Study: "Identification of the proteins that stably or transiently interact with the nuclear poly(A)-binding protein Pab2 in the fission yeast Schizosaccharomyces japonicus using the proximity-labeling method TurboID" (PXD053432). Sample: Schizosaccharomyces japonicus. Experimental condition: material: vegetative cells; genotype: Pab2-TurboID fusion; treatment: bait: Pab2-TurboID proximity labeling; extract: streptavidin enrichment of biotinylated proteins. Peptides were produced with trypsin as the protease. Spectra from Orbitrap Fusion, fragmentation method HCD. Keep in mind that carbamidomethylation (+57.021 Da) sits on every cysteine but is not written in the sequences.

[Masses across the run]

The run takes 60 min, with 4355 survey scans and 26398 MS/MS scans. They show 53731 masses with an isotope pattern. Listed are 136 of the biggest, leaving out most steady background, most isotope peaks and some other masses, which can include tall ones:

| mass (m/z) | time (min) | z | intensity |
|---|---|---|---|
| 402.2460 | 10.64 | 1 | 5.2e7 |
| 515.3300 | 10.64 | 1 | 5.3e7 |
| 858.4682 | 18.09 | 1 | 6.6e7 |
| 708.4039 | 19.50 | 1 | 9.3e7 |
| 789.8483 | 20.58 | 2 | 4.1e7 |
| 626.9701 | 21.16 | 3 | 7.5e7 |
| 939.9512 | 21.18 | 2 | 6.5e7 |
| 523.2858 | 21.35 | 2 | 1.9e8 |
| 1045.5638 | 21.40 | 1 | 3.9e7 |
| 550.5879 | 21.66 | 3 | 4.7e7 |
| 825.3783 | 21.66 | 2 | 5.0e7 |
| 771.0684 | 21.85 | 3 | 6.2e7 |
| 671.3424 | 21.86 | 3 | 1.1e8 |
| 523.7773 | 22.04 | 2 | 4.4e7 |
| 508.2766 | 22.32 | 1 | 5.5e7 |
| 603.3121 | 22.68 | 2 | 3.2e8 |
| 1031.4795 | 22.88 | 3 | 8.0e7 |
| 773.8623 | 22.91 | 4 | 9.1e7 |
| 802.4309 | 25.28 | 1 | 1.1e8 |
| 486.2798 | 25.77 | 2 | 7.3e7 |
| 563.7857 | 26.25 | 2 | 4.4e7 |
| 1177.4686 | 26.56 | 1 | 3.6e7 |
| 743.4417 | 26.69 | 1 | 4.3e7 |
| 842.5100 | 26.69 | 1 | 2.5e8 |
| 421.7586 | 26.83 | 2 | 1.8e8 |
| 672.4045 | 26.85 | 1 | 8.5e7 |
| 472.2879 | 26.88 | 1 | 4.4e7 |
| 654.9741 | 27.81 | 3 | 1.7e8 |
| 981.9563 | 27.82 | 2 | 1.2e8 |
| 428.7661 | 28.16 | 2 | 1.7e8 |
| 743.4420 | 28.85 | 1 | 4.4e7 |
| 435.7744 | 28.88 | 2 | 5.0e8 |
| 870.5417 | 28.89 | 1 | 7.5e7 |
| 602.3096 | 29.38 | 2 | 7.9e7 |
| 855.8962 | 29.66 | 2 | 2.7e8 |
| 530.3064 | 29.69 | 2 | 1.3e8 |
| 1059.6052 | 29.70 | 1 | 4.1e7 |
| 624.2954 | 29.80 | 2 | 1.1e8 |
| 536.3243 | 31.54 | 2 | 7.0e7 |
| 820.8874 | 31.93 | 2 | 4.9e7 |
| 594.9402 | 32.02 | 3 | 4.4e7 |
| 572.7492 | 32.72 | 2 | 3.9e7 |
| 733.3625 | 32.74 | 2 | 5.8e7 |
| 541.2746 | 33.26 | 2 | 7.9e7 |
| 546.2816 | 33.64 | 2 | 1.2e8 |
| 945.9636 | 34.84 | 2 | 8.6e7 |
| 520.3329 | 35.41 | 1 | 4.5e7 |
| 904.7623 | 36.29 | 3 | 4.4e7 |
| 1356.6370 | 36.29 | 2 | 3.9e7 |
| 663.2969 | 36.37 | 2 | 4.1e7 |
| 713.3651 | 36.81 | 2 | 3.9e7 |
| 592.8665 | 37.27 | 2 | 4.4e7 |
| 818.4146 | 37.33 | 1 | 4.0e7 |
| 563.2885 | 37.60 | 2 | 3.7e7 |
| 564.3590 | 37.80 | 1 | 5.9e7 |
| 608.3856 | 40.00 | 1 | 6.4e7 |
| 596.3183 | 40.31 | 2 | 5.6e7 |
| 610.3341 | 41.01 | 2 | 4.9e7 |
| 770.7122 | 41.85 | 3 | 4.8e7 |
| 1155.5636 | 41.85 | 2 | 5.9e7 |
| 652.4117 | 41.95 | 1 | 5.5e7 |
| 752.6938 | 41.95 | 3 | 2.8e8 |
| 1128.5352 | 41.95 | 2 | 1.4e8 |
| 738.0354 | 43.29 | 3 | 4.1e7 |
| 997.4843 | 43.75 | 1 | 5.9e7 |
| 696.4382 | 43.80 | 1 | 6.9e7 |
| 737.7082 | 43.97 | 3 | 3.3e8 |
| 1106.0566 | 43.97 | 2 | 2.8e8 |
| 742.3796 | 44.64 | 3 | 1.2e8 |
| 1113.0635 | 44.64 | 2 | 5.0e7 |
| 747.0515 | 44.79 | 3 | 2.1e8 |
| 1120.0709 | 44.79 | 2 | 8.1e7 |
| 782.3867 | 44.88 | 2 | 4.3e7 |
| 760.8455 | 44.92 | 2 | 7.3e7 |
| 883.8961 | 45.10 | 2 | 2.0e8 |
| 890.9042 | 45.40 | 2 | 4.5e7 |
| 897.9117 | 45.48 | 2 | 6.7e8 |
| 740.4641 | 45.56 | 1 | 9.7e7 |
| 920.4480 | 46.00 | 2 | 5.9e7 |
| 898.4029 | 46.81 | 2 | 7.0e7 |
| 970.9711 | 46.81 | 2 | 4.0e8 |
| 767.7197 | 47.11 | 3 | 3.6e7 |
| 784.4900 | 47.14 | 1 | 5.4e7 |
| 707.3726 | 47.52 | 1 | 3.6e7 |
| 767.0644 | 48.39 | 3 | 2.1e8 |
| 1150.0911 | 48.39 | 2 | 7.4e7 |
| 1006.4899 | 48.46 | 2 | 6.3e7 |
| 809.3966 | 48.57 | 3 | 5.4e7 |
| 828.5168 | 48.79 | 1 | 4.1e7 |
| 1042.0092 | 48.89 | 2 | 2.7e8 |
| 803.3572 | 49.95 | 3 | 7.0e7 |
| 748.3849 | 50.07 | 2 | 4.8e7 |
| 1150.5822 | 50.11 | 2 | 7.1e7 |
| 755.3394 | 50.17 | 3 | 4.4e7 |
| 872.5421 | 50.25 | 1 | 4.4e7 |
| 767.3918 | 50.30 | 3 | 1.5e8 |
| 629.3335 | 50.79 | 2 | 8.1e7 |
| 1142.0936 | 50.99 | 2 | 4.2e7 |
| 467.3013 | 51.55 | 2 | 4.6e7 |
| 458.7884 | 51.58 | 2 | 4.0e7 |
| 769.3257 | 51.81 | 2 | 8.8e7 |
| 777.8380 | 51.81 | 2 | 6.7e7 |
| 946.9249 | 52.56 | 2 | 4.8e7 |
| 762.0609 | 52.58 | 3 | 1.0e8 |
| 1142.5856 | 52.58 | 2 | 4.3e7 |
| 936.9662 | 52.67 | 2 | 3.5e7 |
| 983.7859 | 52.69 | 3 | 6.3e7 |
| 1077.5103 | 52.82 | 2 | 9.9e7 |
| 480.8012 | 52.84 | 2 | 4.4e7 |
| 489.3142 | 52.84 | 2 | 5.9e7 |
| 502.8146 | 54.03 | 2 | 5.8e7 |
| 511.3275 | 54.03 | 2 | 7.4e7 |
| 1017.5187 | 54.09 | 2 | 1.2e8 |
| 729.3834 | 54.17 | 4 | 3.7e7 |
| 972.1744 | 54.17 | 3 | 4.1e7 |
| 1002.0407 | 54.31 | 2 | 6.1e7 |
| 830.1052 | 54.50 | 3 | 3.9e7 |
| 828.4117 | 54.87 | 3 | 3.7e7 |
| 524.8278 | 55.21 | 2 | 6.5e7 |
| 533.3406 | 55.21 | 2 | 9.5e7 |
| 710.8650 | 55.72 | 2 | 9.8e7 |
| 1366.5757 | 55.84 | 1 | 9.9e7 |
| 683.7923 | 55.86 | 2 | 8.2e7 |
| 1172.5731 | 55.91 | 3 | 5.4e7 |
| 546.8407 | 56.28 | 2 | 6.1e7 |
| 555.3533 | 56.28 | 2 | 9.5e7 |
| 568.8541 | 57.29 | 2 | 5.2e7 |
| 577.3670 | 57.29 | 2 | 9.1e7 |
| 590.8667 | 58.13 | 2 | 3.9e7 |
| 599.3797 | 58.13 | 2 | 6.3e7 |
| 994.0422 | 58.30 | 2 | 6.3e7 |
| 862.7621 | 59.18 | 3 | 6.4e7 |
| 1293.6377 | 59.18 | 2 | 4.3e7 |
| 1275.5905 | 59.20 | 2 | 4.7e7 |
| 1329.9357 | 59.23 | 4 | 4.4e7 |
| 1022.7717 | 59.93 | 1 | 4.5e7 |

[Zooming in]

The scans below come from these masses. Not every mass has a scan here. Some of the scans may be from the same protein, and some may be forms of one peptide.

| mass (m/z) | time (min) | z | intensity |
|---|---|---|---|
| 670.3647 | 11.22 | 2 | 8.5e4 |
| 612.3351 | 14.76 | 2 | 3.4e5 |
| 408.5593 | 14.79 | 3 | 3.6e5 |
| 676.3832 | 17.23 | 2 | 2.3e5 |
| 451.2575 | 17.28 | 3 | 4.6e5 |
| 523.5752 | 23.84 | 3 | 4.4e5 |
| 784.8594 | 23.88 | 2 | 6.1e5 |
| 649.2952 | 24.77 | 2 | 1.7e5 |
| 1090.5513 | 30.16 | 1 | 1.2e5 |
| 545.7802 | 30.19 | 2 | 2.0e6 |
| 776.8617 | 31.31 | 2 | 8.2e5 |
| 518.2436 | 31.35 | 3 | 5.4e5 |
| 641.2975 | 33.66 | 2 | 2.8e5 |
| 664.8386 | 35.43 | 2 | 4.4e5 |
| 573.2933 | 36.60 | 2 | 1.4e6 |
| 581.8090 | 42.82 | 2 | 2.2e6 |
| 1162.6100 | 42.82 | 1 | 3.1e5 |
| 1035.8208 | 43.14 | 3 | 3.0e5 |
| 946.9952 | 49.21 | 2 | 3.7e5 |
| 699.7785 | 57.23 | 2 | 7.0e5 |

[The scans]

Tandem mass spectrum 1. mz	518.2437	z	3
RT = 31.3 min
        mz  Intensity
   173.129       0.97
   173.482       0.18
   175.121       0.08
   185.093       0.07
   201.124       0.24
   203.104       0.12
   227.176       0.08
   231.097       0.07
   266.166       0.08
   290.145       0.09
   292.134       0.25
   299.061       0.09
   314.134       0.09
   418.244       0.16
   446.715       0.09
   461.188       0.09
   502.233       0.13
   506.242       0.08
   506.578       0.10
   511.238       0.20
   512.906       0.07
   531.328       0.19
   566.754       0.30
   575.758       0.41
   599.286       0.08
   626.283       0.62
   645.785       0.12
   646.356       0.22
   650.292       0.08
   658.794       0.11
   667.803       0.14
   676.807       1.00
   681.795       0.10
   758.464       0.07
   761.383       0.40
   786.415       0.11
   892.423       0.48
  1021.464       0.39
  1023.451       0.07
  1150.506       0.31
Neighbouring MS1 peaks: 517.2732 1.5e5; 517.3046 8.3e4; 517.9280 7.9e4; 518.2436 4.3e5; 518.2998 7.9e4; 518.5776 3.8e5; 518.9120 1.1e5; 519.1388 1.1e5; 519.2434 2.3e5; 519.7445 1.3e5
Top hit: SLTTEEMDDLKDR
Chance of being right: 0.99
Other possibilities: none in contention
Interpreted peaks: 676.807 y11++, 173.129 a2+, 626.283 y10++, 892.423 y7+, 575.758 y9++, 761.383 y6+, 1021.464 y8+, 1150.506 y9+, 566.754 y9-H2O++, 201.124 b2+, 646.356 y5+, 511.238 y8++, 531.328 y4+, 418.244 y3+, 667.803 y11-H2O++, 502.233 y8-H2O++, 203.104 int. TT, 461.188 int. TTEE, 290.145 y2+, 446.715 y7++, 266.166 y4++, 175.121 y1+, 231.097 int. TE, 185.093 int. TT-H2O

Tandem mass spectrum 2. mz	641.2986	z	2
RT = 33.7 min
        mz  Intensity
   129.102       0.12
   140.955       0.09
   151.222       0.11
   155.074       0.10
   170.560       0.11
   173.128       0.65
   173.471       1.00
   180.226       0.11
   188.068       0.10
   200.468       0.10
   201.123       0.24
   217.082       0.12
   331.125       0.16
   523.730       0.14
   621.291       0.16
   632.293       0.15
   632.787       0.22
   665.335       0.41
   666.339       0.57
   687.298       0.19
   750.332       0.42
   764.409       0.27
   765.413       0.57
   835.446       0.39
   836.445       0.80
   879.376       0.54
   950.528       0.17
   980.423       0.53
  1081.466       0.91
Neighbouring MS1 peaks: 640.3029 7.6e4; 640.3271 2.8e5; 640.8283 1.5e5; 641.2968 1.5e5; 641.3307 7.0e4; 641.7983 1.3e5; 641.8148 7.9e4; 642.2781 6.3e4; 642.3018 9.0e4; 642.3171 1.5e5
Relative to scan 1, the neutral mass is about 271.13 Da lighter. Recurring here: that scan's b2+. Moved by the same mass: scan 1's y7+ to 621.291 (y5+ here), y8+ to 750.332 (y6+ here), y9+ to 879.376 (y7+ here).
Top hit: SLTTEEMDDLK
Chance of being right: 0.98
Other possibilities: none in contention
Interpreted peaks: 1081.466 y9+, 173.128 a2+, 879.376 y7+, 980.423 y8+, 750.332 y6+, 201.123 b2+, 632.787 precursor-NH3++, 621.291 y5+, 632.293 precursor-H2O++, 129.102 y1-H2O+

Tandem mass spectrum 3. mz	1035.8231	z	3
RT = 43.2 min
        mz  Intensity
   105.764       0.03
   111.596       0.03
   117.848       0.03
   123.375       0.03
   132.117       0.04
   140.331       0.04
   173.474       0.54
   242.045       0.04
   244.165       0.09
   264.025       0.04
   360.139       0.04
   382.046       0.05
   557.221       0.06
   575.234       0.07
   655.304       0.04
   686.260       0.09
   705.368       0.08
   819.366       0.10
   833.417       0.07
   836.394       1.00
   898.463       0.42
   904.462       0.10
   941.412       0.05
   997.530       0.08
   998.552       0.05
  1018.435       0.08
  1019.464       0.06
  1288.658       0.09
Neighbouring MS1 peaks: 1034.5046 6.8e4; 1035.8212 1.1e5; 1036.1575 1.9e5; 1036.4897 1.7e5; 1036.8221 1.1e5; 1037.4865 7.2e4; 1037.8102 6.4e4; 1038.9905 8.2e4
Top hit: [Acetyl]-SETNTESQVSQQEEVVYQVPNENTVPK
Chance of being right: 0.90
Other possibilities: none in contention
Interpreted peaks: 898.463 y8+, 1288.658 y11+, 244.165 y2+, 686.260 b6-H2O+, 1018.435 b9+, 997.530 y9+, 575.234 b5+, 557.221 b5-H2O+, 655.304 int. PNENTV, 360.139 b3+

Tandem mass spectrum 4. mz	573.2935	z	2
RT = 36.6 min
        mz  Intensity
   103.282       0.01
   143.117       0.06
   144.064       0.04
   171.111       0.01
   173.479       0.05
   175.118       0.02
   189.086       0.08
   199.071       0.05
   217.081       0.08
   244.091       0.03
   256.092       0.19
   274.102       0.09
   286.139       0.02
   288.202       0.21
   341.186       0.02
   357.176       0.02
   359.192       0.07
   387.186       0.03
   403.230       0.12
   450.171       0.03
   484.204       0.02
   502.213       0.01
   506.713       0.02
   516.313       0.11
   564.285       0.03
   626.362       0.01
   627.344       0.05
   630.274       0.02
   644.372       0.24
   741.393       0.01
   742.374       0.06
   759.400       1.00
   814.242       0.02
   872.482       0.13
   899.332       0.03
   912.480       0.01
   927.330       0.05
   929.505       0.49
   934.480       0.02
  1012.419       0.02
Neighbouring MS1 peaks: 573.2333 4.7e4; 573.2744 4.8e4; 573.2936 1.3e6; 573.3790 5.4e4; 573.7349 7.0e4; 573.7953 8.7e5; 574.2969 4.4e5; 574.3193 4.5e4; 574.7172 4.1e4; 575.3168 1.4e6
Top hit: DTGIDQIDLR
Chance of being right: 0.99
Other possibilities: none in contention
Interpreted peaks: 759.400 y6+, 929.505 y8+, 644.372 y5+, 288.202 y2+, 256.092 b3-H2O+, 872.482 y7+, 403.230 y3+, 516.313 y4+, 274.102 b3+, 217.081 b2+, 189.086 a2+, 359.192 a4+, 742.374 y6-NH3+, 143.117 int. GI-CO, 199.071 b2-H2O+, 627.344 y5-NH3+, 387.186 b4+, 564.285 precursor-H2O++, 244.091 int. DQ, 484.204 b5-H2O+, 175.118 y1+, 630.274 b6+, 357.176 int. IDQ, 286.139 int. GID, 171.111 int. GI, 626.362 y5-H2O+, 912.480 y8-NH3+, 741.393 y6-H2O+, 502.213 b5+

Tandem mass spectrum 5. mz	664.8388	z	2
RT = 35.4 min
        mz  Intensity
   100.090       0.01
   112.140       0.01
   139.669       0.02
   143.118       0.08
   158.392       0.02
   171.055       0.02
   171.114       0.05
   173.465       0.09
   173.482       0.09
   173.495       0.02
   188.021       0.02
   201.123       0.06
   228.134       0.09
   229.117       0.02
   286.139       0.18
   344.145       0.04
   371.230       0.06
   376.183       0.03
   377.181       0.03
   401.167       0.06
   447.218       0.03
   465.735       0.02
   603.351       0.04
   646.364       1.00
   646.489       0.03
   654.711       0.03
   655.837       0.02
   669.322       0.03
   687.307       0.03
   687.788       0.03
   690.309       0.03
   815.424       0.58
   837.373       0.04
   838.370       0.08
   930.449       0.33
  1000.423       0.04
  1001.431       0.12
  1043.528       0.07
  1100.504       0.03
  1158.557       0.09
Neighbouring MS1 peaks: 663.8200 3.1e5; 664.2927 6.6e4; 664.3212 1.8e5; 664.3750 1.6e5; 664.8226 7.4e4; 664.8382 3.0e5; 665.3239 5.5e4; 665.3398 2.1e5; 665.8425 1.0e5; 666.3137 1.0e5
Top hit: GLDIDPDNTQLK
Chance of being right: 0.90
Other possibilities: none in contention
Interpreted peaks: 815.424 y7+, 930.449 y8+, 286.139 b3+, 1158.557 y10+, 143.118 a2+, 1043.528 y9+, 201.123 int. LD-CO, 371.230 y3-NH3+, 171.114 b2+, 603.351 y5+, 344.145 int. DID, 669.322 int. PDNTQL, 655.837 precursor-H2O++, 229.117 int. LD, 465.735 y8++

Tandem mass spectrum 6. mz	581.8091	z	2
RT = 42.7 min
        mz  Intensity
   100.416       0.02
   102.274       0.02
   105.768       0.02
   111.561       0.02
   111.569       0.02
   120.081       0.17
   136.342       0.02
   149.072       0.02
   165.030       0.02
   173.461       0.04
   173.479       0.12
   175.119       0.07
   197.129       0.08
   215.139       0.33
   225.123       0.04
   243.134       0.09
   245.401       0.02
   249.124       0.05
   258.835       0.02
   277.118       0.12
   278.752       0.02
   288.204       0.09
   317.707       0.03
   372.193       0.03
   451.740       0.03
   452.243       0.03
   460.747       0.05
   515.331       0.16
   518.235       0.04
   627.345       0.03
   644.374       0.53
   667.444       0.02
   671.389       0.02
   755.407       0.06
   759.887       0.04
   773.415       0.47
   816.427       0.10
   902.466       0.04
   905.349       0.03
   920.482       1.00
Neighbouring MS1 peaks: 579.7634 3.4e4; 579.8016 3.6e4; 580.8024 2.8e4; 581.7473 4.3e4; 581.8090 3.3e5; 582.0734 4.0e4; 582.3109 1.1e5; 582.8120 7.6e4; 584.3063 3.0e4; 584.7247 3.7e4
Top hit: EIFEENLIR
Chance of being right: 0.99
Other possibilities: none in contention
Interpreted peaks: 920.482 y7+, 644.374 y5+, 773.415 y6+, 215.139 a2+, 120.081 F immonium, 515.331 y4+, 277.118 int. FE, 288.204 y2+, 243.134 b2+, 175.119 y1+, 755.407 y6-H2O+, 460.747 y7++, 249.124 int. FE-CO, 225.123 b2-H2O+, 902.466 y7-H2O+, 372.193 b3-H2O+, 627.345 y5-NH3+, 452.243 y7-H2O++ 13C, 451.740 y7-H2O++

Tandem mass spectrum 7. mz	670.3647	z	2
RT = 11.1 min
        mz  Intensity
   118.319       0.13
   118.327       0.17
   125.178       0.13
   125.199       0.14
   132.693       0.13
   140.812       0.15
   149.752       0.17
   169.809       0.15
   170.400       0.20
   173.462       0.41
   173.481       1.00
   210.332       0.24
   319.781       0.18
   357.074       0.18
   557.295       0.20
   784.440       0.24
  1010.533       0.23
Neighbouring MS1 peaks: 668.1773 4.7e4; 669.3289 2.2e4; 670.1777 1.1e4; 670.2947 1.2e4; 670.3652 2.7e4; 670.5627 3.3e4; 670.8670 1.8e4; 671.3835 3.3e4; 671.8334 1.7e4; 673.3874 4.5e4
Top hit: NSKPIKDPSEPK
Chance of being right: 0.55
Other possibilities: none in contention
Interpreted peaks: 1010.533 y9+, 557.295 y5+

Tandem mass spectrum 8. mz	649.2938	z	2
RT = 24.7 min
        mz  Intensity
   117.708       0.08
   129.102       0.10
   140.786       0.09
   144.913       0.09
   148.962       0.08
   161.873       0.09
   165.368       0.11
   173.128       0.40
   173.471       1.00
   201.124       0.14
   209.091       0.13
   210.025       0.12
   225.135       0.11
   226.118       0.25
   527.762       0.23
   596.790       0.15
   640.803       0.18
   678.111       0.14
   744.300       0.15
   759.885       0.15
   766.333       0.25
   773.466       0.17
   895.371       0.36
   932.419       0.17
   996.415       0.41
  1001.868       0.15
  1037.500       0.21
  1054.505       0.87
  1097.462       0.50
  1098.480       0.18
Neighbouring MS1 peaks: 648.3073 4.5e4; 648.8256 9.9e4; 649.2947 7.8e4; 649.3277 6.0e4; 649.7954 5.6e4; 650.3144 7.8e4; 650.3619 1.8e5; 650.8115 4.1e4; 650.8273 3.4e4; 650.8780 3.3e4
Compared with scan 2, the neutral mass is about 15.99 Da heavier. Shared peaks include scan 2's b2+. Moved by the same mass: that scan's y6+ to 766.333, y7+ to 895.371, y8+ to 996.415, y9+ to 1097.462.
Top hit: SLTTEEM[Oxidation]DDLK
Chance of being right: 0.85
Other possibilities: none in contention
Interpreted peaks: 1097.462 y9+, 996.415 y8+, 173.128 a2+, 895.371 y7+, 766.333 y6+, 932.419 y8-CH4SO+, 201.124 b2+, 129.102 y1-H2O+

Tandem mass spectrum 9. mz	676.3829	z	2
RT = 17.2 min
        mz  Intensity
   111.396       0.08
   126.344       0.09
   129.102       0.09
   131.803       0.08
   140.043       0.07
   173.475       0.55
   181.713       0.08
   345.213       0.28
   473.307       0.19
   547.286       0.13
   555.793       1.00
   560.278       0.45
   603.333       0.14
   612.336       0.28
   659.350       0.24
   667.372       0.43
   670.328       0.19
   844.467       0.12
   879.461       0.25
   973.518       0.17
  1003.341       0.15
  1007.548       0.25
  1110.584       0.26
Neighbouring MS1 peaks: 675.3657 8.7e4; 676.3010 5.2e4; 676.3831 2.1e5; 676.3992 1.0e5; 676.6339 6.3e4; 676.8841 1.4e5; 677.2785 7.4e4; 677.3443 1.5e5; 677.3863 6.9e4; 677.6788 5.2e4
Top hit: KIHEELEKPTK
Chance of being right: 0.99
Other possibilities: none in contention
Interpreted peaks: 555.793 y9++, 667.372 precursor-H2O++, 345.213 y3+, 612.336 y10++, 1110.584 y9+, 1007.548 b8+, 879.461 b7+, 473.307 y4+, 973.518 y8+, 603.333 b10++, 547.286 y9-NH3++, 844.467 y7+, 129.102 y1-H2O+

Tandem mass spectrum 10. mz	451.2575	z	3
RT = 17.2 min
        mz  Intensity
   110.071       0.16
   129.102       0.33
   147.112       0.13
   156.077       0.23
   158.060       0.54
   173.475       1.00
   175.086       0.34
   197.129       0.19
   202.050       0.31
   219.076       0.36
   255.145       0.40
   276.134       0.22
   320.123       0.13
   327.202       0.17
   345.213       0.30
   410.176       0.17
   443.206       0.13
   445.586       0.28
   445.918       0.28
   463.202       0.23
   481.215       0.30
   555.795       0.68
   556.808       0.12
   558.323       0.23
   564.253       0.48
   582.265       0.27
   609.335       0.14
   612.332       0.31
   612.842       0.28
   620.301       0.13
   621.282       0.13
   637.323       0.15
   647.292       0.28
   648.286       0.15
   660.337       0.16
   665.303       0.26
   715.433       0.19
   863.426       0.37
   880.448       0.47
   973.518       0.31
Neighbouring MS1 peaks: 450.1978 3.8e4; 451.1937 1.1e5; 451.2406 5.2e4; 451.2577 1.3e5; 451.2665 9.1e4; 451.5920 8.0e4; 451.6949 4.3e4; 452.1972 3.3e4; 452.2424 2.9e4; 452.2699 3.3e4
The same neutral mass as scan 9, at another charge and at about the same time. Recurring here: that scan's y3+, y8+, y9++ and y10++.
Top hit: KIHEELEKPTK
Chance of being right: 0.99
Other possibilities: none in contention
Interpreted peaks: 555.795 y9++, 129.102 y1-H2O+, 612.332 y10++, 973.518 y8+, 345.213 y3+, 445.918 precursor-NH3+++ 13C, 445.586 precursor-NH3+++, 715.433 y6+, 327.202 y3-H2O+, 110.071 H immonium, 637.323 b5+, 609.335 a5+, 147.112 y1+, 620.301 b5-NH3+

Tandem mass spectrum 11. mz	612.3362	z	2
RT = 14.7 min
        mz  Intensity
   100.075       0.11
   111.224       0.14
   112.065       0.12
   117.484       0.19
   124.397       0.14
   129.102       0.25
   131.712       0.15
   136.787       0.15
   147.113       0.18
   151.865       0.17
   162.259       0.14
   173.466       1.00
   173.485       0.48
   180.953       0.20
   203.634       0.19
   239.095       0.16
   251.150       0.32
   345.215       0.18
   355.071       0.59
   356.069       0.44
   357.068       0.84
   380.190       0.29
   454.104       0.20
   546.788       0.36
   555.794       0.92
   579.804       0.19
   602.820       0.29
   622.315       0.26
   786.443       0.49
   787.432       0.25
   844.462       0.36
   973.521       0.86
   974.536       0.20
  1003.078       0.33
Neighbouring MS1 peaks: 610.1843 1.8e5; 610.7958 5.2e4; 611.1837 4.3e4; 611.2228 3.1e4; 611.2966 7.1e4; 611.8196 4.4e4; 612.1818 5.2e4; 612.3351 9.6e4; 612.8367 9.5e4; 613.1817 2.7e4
Compared with scan 10, the neutral mass is about 128.09 Da lighter. Shared peaks include that scan's y1+, y3+, y8+ and y9++.
Top hit: IHEELEKPTK
Chance of being right: 0.99
Other possibilities: none in contention
Interpreted peaks: 555.794 y9++, 973.521 y8+, 546.788 y9-H2O++, 844.462 y7+, 251.150 b2+, 380.190 b3+, 622.315 b5+, 129.102 y1-H2O+, 147.113 y1+, 345.215 y3+

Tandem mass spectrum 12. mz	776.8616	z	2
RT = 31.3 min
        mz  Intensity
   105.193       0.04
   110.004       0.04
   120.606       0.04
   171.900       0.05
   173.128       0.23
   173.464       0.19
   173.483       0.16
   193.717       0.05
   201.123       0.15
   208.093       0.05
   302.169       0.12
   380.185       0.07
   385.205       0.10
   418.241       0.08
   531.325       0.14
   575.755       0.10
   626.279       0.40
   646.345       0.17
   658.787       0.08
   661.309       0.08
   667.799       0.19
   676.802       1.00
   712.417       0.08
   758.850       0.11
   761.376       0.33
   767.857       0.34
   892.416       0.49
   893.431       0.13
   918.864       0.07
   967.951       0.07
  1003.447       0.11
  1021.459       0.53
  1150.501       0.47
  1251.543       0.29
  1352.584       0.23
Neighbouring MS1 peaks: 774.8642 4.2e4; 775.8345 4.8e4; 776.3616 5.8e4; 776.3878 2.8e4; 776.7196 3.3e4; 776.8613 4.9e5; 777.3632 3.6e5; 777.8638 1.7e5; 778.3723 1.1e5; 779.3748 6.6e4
Same neutral mass as scan 1, at another charge and at about the same time. The peaks in common include scan 1's y5+, y6+, y7+, y8+, y9+, y9++, y10++ and y11++.
Top hit: SLTTEEMDDLKDR
Chance of being right: 0.99
Other possibilities: none in contention
Interpreted peaks: 676.802 y11++, 1021.459 y8+, 892.416 y7+, 1150.501 y9+, 626.279 y10++, 767.857 precursor-H2O++, 761.376 y6+, 1251.543 y10+, 173.128 a2+, 1352.584 y11+, 667.799 y11-H2O++, 646.345 y5+, 201.123 b2+, 531.325 y4+, 302.169 b3+, 1003.447 y8-H2O+, 385.205 b4-H2O+, 575.755 y9++, 418.241 y3+

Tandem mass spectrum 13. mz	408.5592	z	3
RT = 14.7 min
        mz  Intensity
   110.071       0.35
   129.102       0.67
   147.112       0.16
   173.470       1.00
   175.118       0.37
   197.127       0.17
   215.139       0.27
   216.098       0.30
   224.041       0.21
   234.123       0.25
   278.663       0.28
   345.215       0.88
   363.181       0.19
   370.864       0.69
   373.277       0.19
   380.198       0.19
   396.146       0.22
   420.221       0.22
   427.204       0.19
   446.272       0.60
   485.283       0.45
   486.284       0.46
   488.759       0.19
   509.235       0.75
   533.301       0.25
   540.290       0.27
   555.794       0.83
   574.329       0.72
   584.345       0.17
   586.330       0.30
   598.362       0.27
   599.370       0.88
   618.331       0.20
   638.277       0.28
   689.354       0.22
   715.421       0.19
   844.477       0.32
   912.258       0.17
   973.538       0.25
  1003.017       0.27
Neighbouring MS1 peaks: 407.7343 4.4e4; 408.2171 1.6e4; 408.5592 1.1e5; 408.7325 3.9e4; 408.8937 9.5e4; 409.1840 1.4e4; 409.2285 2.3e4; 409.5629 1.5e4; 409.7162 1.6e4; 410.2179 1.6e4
Same neutral mass as scan 11, in a different charge state and at about the same time. Recurring here: scan 11's b3+, y1+, y3+, y7+, y8+ and y9++.
Top hit: IHEELEKPTK
Chance of being right: 0.99
Other possibilities: none in contention
Interpreted peaks: 345.215 y3+, 555.794 y9++, 509.235 b4+, 370.864 y9+++, 129.102 y1-H2O+, 110.071 H immonium, 844.477 y7+, 973.538 y8+, 488.759 b8++, 380.198 b3+, 584.345 y5-H2O+, 147.112 y1+

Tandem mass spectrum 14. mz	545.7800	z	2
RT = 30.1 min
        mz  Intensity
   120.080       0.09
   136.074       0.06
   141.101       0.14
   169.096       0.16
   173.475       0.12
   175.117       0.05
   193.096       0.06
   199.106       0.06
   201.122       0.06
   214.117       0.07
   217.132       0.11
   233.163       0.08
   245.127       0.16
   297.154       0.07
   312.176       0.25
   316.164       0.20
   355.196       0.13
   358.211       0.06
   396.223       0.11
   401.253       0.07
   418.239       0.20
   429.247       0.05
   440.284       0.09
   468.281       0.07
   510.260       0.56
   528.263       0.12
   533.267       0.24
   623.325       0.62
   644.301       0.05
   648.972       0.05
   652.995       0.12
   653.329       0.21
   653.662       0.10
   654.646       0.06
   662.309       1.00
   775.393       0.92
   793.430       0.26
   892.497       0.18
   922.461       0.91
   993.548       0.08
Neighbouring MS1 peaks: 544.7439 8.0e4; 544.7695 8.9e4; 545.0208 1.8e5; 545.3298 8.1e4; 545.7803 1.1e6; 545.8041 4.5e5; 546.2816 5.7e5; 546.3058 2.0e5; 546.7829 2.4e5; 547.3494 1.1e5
Top hit: APFIEDAATR
Chance of being right: 0.99
Other possibilities: none in contention
Interpreted peaks: 662.309 y6+, 775.393 y7+, 922.461 y8+, 510.260 y9++, 533.267 y5+, 418.239 y4+, 316.164 b3+, 245.127 int. PF, 169.096 b2+, 141.101 a2+, 217.132 int. PF-CO, 120.080 F immonium, 401.253 a4+, 358.211 int. PFI, 644.301 y6-H2O+, 175.117 y1+, 429.247 b4+

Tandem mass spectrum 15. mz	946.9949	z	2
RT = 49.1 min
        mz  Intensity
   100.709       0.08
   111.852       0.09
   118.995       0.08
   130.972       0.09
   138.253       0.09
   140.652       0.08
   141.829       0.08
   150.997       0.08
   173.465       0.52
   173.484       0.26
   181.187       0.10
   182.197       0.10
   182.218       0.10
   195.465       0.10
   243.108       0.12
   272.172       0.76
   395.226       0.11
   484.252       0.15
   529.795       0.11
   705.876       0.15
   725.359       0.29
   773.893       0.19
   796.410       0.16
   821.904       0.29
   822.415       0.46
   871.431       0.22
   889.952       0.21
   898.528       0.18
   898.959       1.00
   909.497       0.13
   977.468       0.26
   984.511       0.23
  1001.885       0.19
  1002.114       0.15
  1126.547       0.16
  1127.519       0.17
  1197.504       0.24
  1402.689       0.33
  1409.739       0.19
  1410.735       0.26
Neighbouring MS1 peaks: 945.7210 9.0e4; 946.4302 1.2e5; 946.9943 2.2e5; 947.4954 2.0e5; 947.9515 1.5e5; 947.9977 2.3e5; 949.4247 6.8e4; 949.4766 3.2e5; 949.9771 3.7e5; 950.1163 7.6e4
Top hit: IQQNPQSLLQELNDPR
Chance of being right: 0.90
Other possibilities: none in contention
Interpreted peaks: 272.172 y2+, 725.359 y6-H2O+, 1410.735 y12+ 13C, 984.511 y8+, 871.431 y7+, 1409.739 y12+, 484.252 b4+

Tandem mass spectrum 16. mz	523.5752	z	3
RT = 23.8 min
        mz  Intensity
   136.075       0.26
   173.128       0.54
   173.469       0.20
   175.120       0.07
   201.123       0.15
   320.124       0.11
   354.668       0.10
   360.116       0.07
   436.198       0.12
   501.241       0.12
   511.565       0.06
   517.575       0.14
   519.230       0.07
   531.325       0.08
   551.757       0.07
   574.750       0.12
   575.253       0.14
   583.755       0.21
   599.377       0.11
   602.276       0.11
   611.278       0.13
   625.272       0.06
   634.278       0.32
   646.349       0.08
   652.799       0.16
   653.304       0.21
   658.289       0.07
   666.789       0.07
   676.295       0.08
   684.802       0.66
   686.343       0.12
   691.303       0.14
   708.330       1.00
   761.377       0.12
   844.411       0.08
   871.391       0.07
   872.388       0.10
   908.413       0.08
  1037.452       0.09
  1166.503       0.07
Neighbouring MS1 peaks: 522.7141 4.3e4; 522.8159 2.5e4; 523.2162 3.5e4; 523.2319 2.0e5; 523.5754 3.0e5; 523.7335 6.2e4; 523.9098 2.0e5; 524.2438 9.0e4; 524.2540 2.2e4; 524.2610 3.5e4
Against scan 1, this peptide measures about 15.99 Da heavier. Shared peaks include that scan's b2+, y1+, y4+, y5+ and y6+. Moved by the same mass, divided by the ion's charge: that scan's y7+ to 908.413, y8+ to 1037.452, y8++ to 519.230, y9+ to 1166.503, y9++ to 583.755.
Top hit: SLTTEEM[Oxidation]DDLKDR
Chance of being right: 0.99
Other possibilities: none in contention
Interpreted peaks: 684.802 y11++, 173.128 a2+, 634.278 y10++, 653.304 y11-CH4SO++ 13C, 583.755 y9++, 652.799 y11-CH4SO++, 201.123 b2+, 517.575 precursor-H2O+++, 575.253 y9-H2O++ 13C, 574.750 y9-H2O++, 761.377 y6+, 602.276 y10-CH4SO++, 1037.452 y8+, 908.413 y7+, 531.325 y4+, 676.295 y11-NH3++, 646.349 y5+, 844.411 y7-CH4SO+, 1166.503 y9+, 519.230 y8++, 175.120 y1+, 551.757 y9-CH4SO++, 625.272 y10-H2O++

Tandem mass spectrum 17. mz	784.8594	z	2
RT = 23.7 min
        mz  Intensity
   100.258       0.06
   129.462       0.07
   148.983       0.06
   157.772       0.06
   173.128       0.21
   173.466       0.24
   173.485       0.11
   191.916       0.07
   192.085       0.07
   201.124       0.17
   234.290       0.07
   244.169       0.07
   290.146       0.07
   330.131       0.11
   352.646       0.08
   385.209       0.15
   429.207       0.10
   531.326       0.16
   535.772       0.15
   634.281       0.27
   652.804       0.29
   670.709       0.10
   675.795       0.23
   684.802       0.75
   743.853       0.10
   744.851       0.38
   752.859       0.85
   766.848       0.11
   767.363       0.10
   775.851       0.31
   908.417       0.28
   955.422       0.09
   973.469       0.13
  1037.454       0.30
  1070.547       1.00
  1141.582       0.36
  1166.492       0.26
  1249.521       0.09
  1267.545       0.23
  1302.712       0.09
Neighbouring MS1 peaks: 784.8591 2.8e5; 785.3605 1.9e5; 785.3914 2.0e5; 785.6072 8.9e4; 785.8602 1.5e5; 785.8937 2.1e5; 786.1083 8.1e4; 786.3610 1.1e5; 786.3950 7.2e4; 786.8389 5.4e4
The same neutral mass as scan 16, in a different charge state and at about the same time. Recurring here: that scan's b2+, y4+, y7+, y8+, y9+, y10++ and y11++.
Top hit: SLTTEEM[Oxidation]DDLKDR
Chance of being right: 0.99
Other possibilities: none in contention
Interpreted peaks: 752.859 precursor-CH4SO++, 684.802 y11++, 775.851 precursor-H2O++, 1037.454 y8+, 652.804 y11-CH4SO++, 908.417 y7+, 634.281 y10++, 1166.492 y9+, 675.795 y11-H2O++, 1267.545 y10+, 173.128 a2+, 201.124 b2+, 531.326 y4+, 385.209 b4-H2O+, 1249.521 y10-H2O+, 290.146 y2+

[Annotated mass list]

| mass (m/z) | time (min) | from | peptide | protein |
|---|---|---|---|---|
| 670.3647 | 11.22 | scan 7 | NSKPIKDPSEPK (uncertain) | Mismatch-binding protein cmb1 (B6K0K1), if the peptide is right |
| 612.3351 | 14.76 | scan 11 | IHEELEKPTK | Mismatch-binding protein cmb1 (B6K0K1) |
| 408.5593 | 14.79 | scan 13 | IHEELEKPTK | Mismatch-binding protein cmb1 (B6K0K1) |
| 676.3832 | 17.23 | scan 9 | KIHEELEKPTK | Mismatch-binding protein cmb1 (B6K0K1) |
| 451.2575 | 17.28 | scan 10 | KIHEELEKPTK | Mismatch-binding protein cmb1 (B6K0K1) |
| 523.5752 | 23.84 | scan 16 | SLTTEEM[Oxidation]DDLKDR | Mismatch-binding protein cmb1 (B6K0K1) |
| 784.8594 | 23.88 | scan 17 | SLTTEEM[Oxidation]DDLKDR | Mismatch-binding protein cmb1 (B6K0K1) |
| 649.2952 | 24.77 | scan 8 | SLTTEEM[Oxidation]DDLK | Mismatch-binding protein cmb1 (B6K0K1) |
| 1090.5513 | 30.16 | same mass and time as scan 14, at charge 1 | APFIEDAATR | Mismatch-binding protein cmb1 (B6K0K1) |
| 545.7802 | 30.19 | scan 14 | APFIEDAATR | Mismatch-binding protein cmb1 (B6K0K1) |
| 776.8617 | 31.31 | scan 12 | SLTTEEMDDLKDR | Mismatch-binding protein cmb1 (B6K0K1) |
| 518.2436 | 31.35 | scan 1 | SLTTEEMDDLKDR | Mismatch-binding protein cmb1 (B6K0K1) |
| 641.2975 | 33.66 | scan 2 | SLTTEEMDDLK | Mismatch-binding protein cmb1 (B6K0K1) |
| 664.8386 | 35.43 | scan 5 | GLDIDPDNTQLK | sti1 |
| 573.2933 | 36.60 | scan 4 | DTGIDQIDLR | Mismatch-binding protein cmb1 (B6K0K1) |
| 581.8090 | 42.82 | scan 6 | EIFEENLIR | Mismatch-binding protein cmb1 (B6K0K1) |
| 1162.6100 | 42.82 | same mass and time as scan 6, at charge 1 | EIFEENLIR | Mismatch-binding protein cmb1 (B6K0K1) |
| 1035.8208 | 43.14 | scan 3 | [Acetyl]-SETNTESQVSQQEEVVYQVPNENTVPK | Mismatch-binding protein cmb1 (B6K0K1) |
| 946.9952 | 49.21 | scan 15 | IQQNPQSLLQELNDPR | sti1 |
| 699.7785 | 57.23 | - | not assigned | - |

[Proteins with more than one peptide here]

- Scans 1, 2, 3, 4, 6, 8, 9, 10, 11, 12, 13, 14, 16 and 17: 8 peptides of Mismatch-binding protein cmb1 (SJAG_02557, B6K0K1). These scans cover residues 2-28, 93-105, 128-136, 209-218, 232-241 and 249-259 of its 316 residues. Scan 7 may belong here too.
- Scans 5 and 15: 2 peptides of Chaperone activator Sti1 (sti1, B6K2R9). These scans cover residues 96-107 and 164-179 of its 582 residues.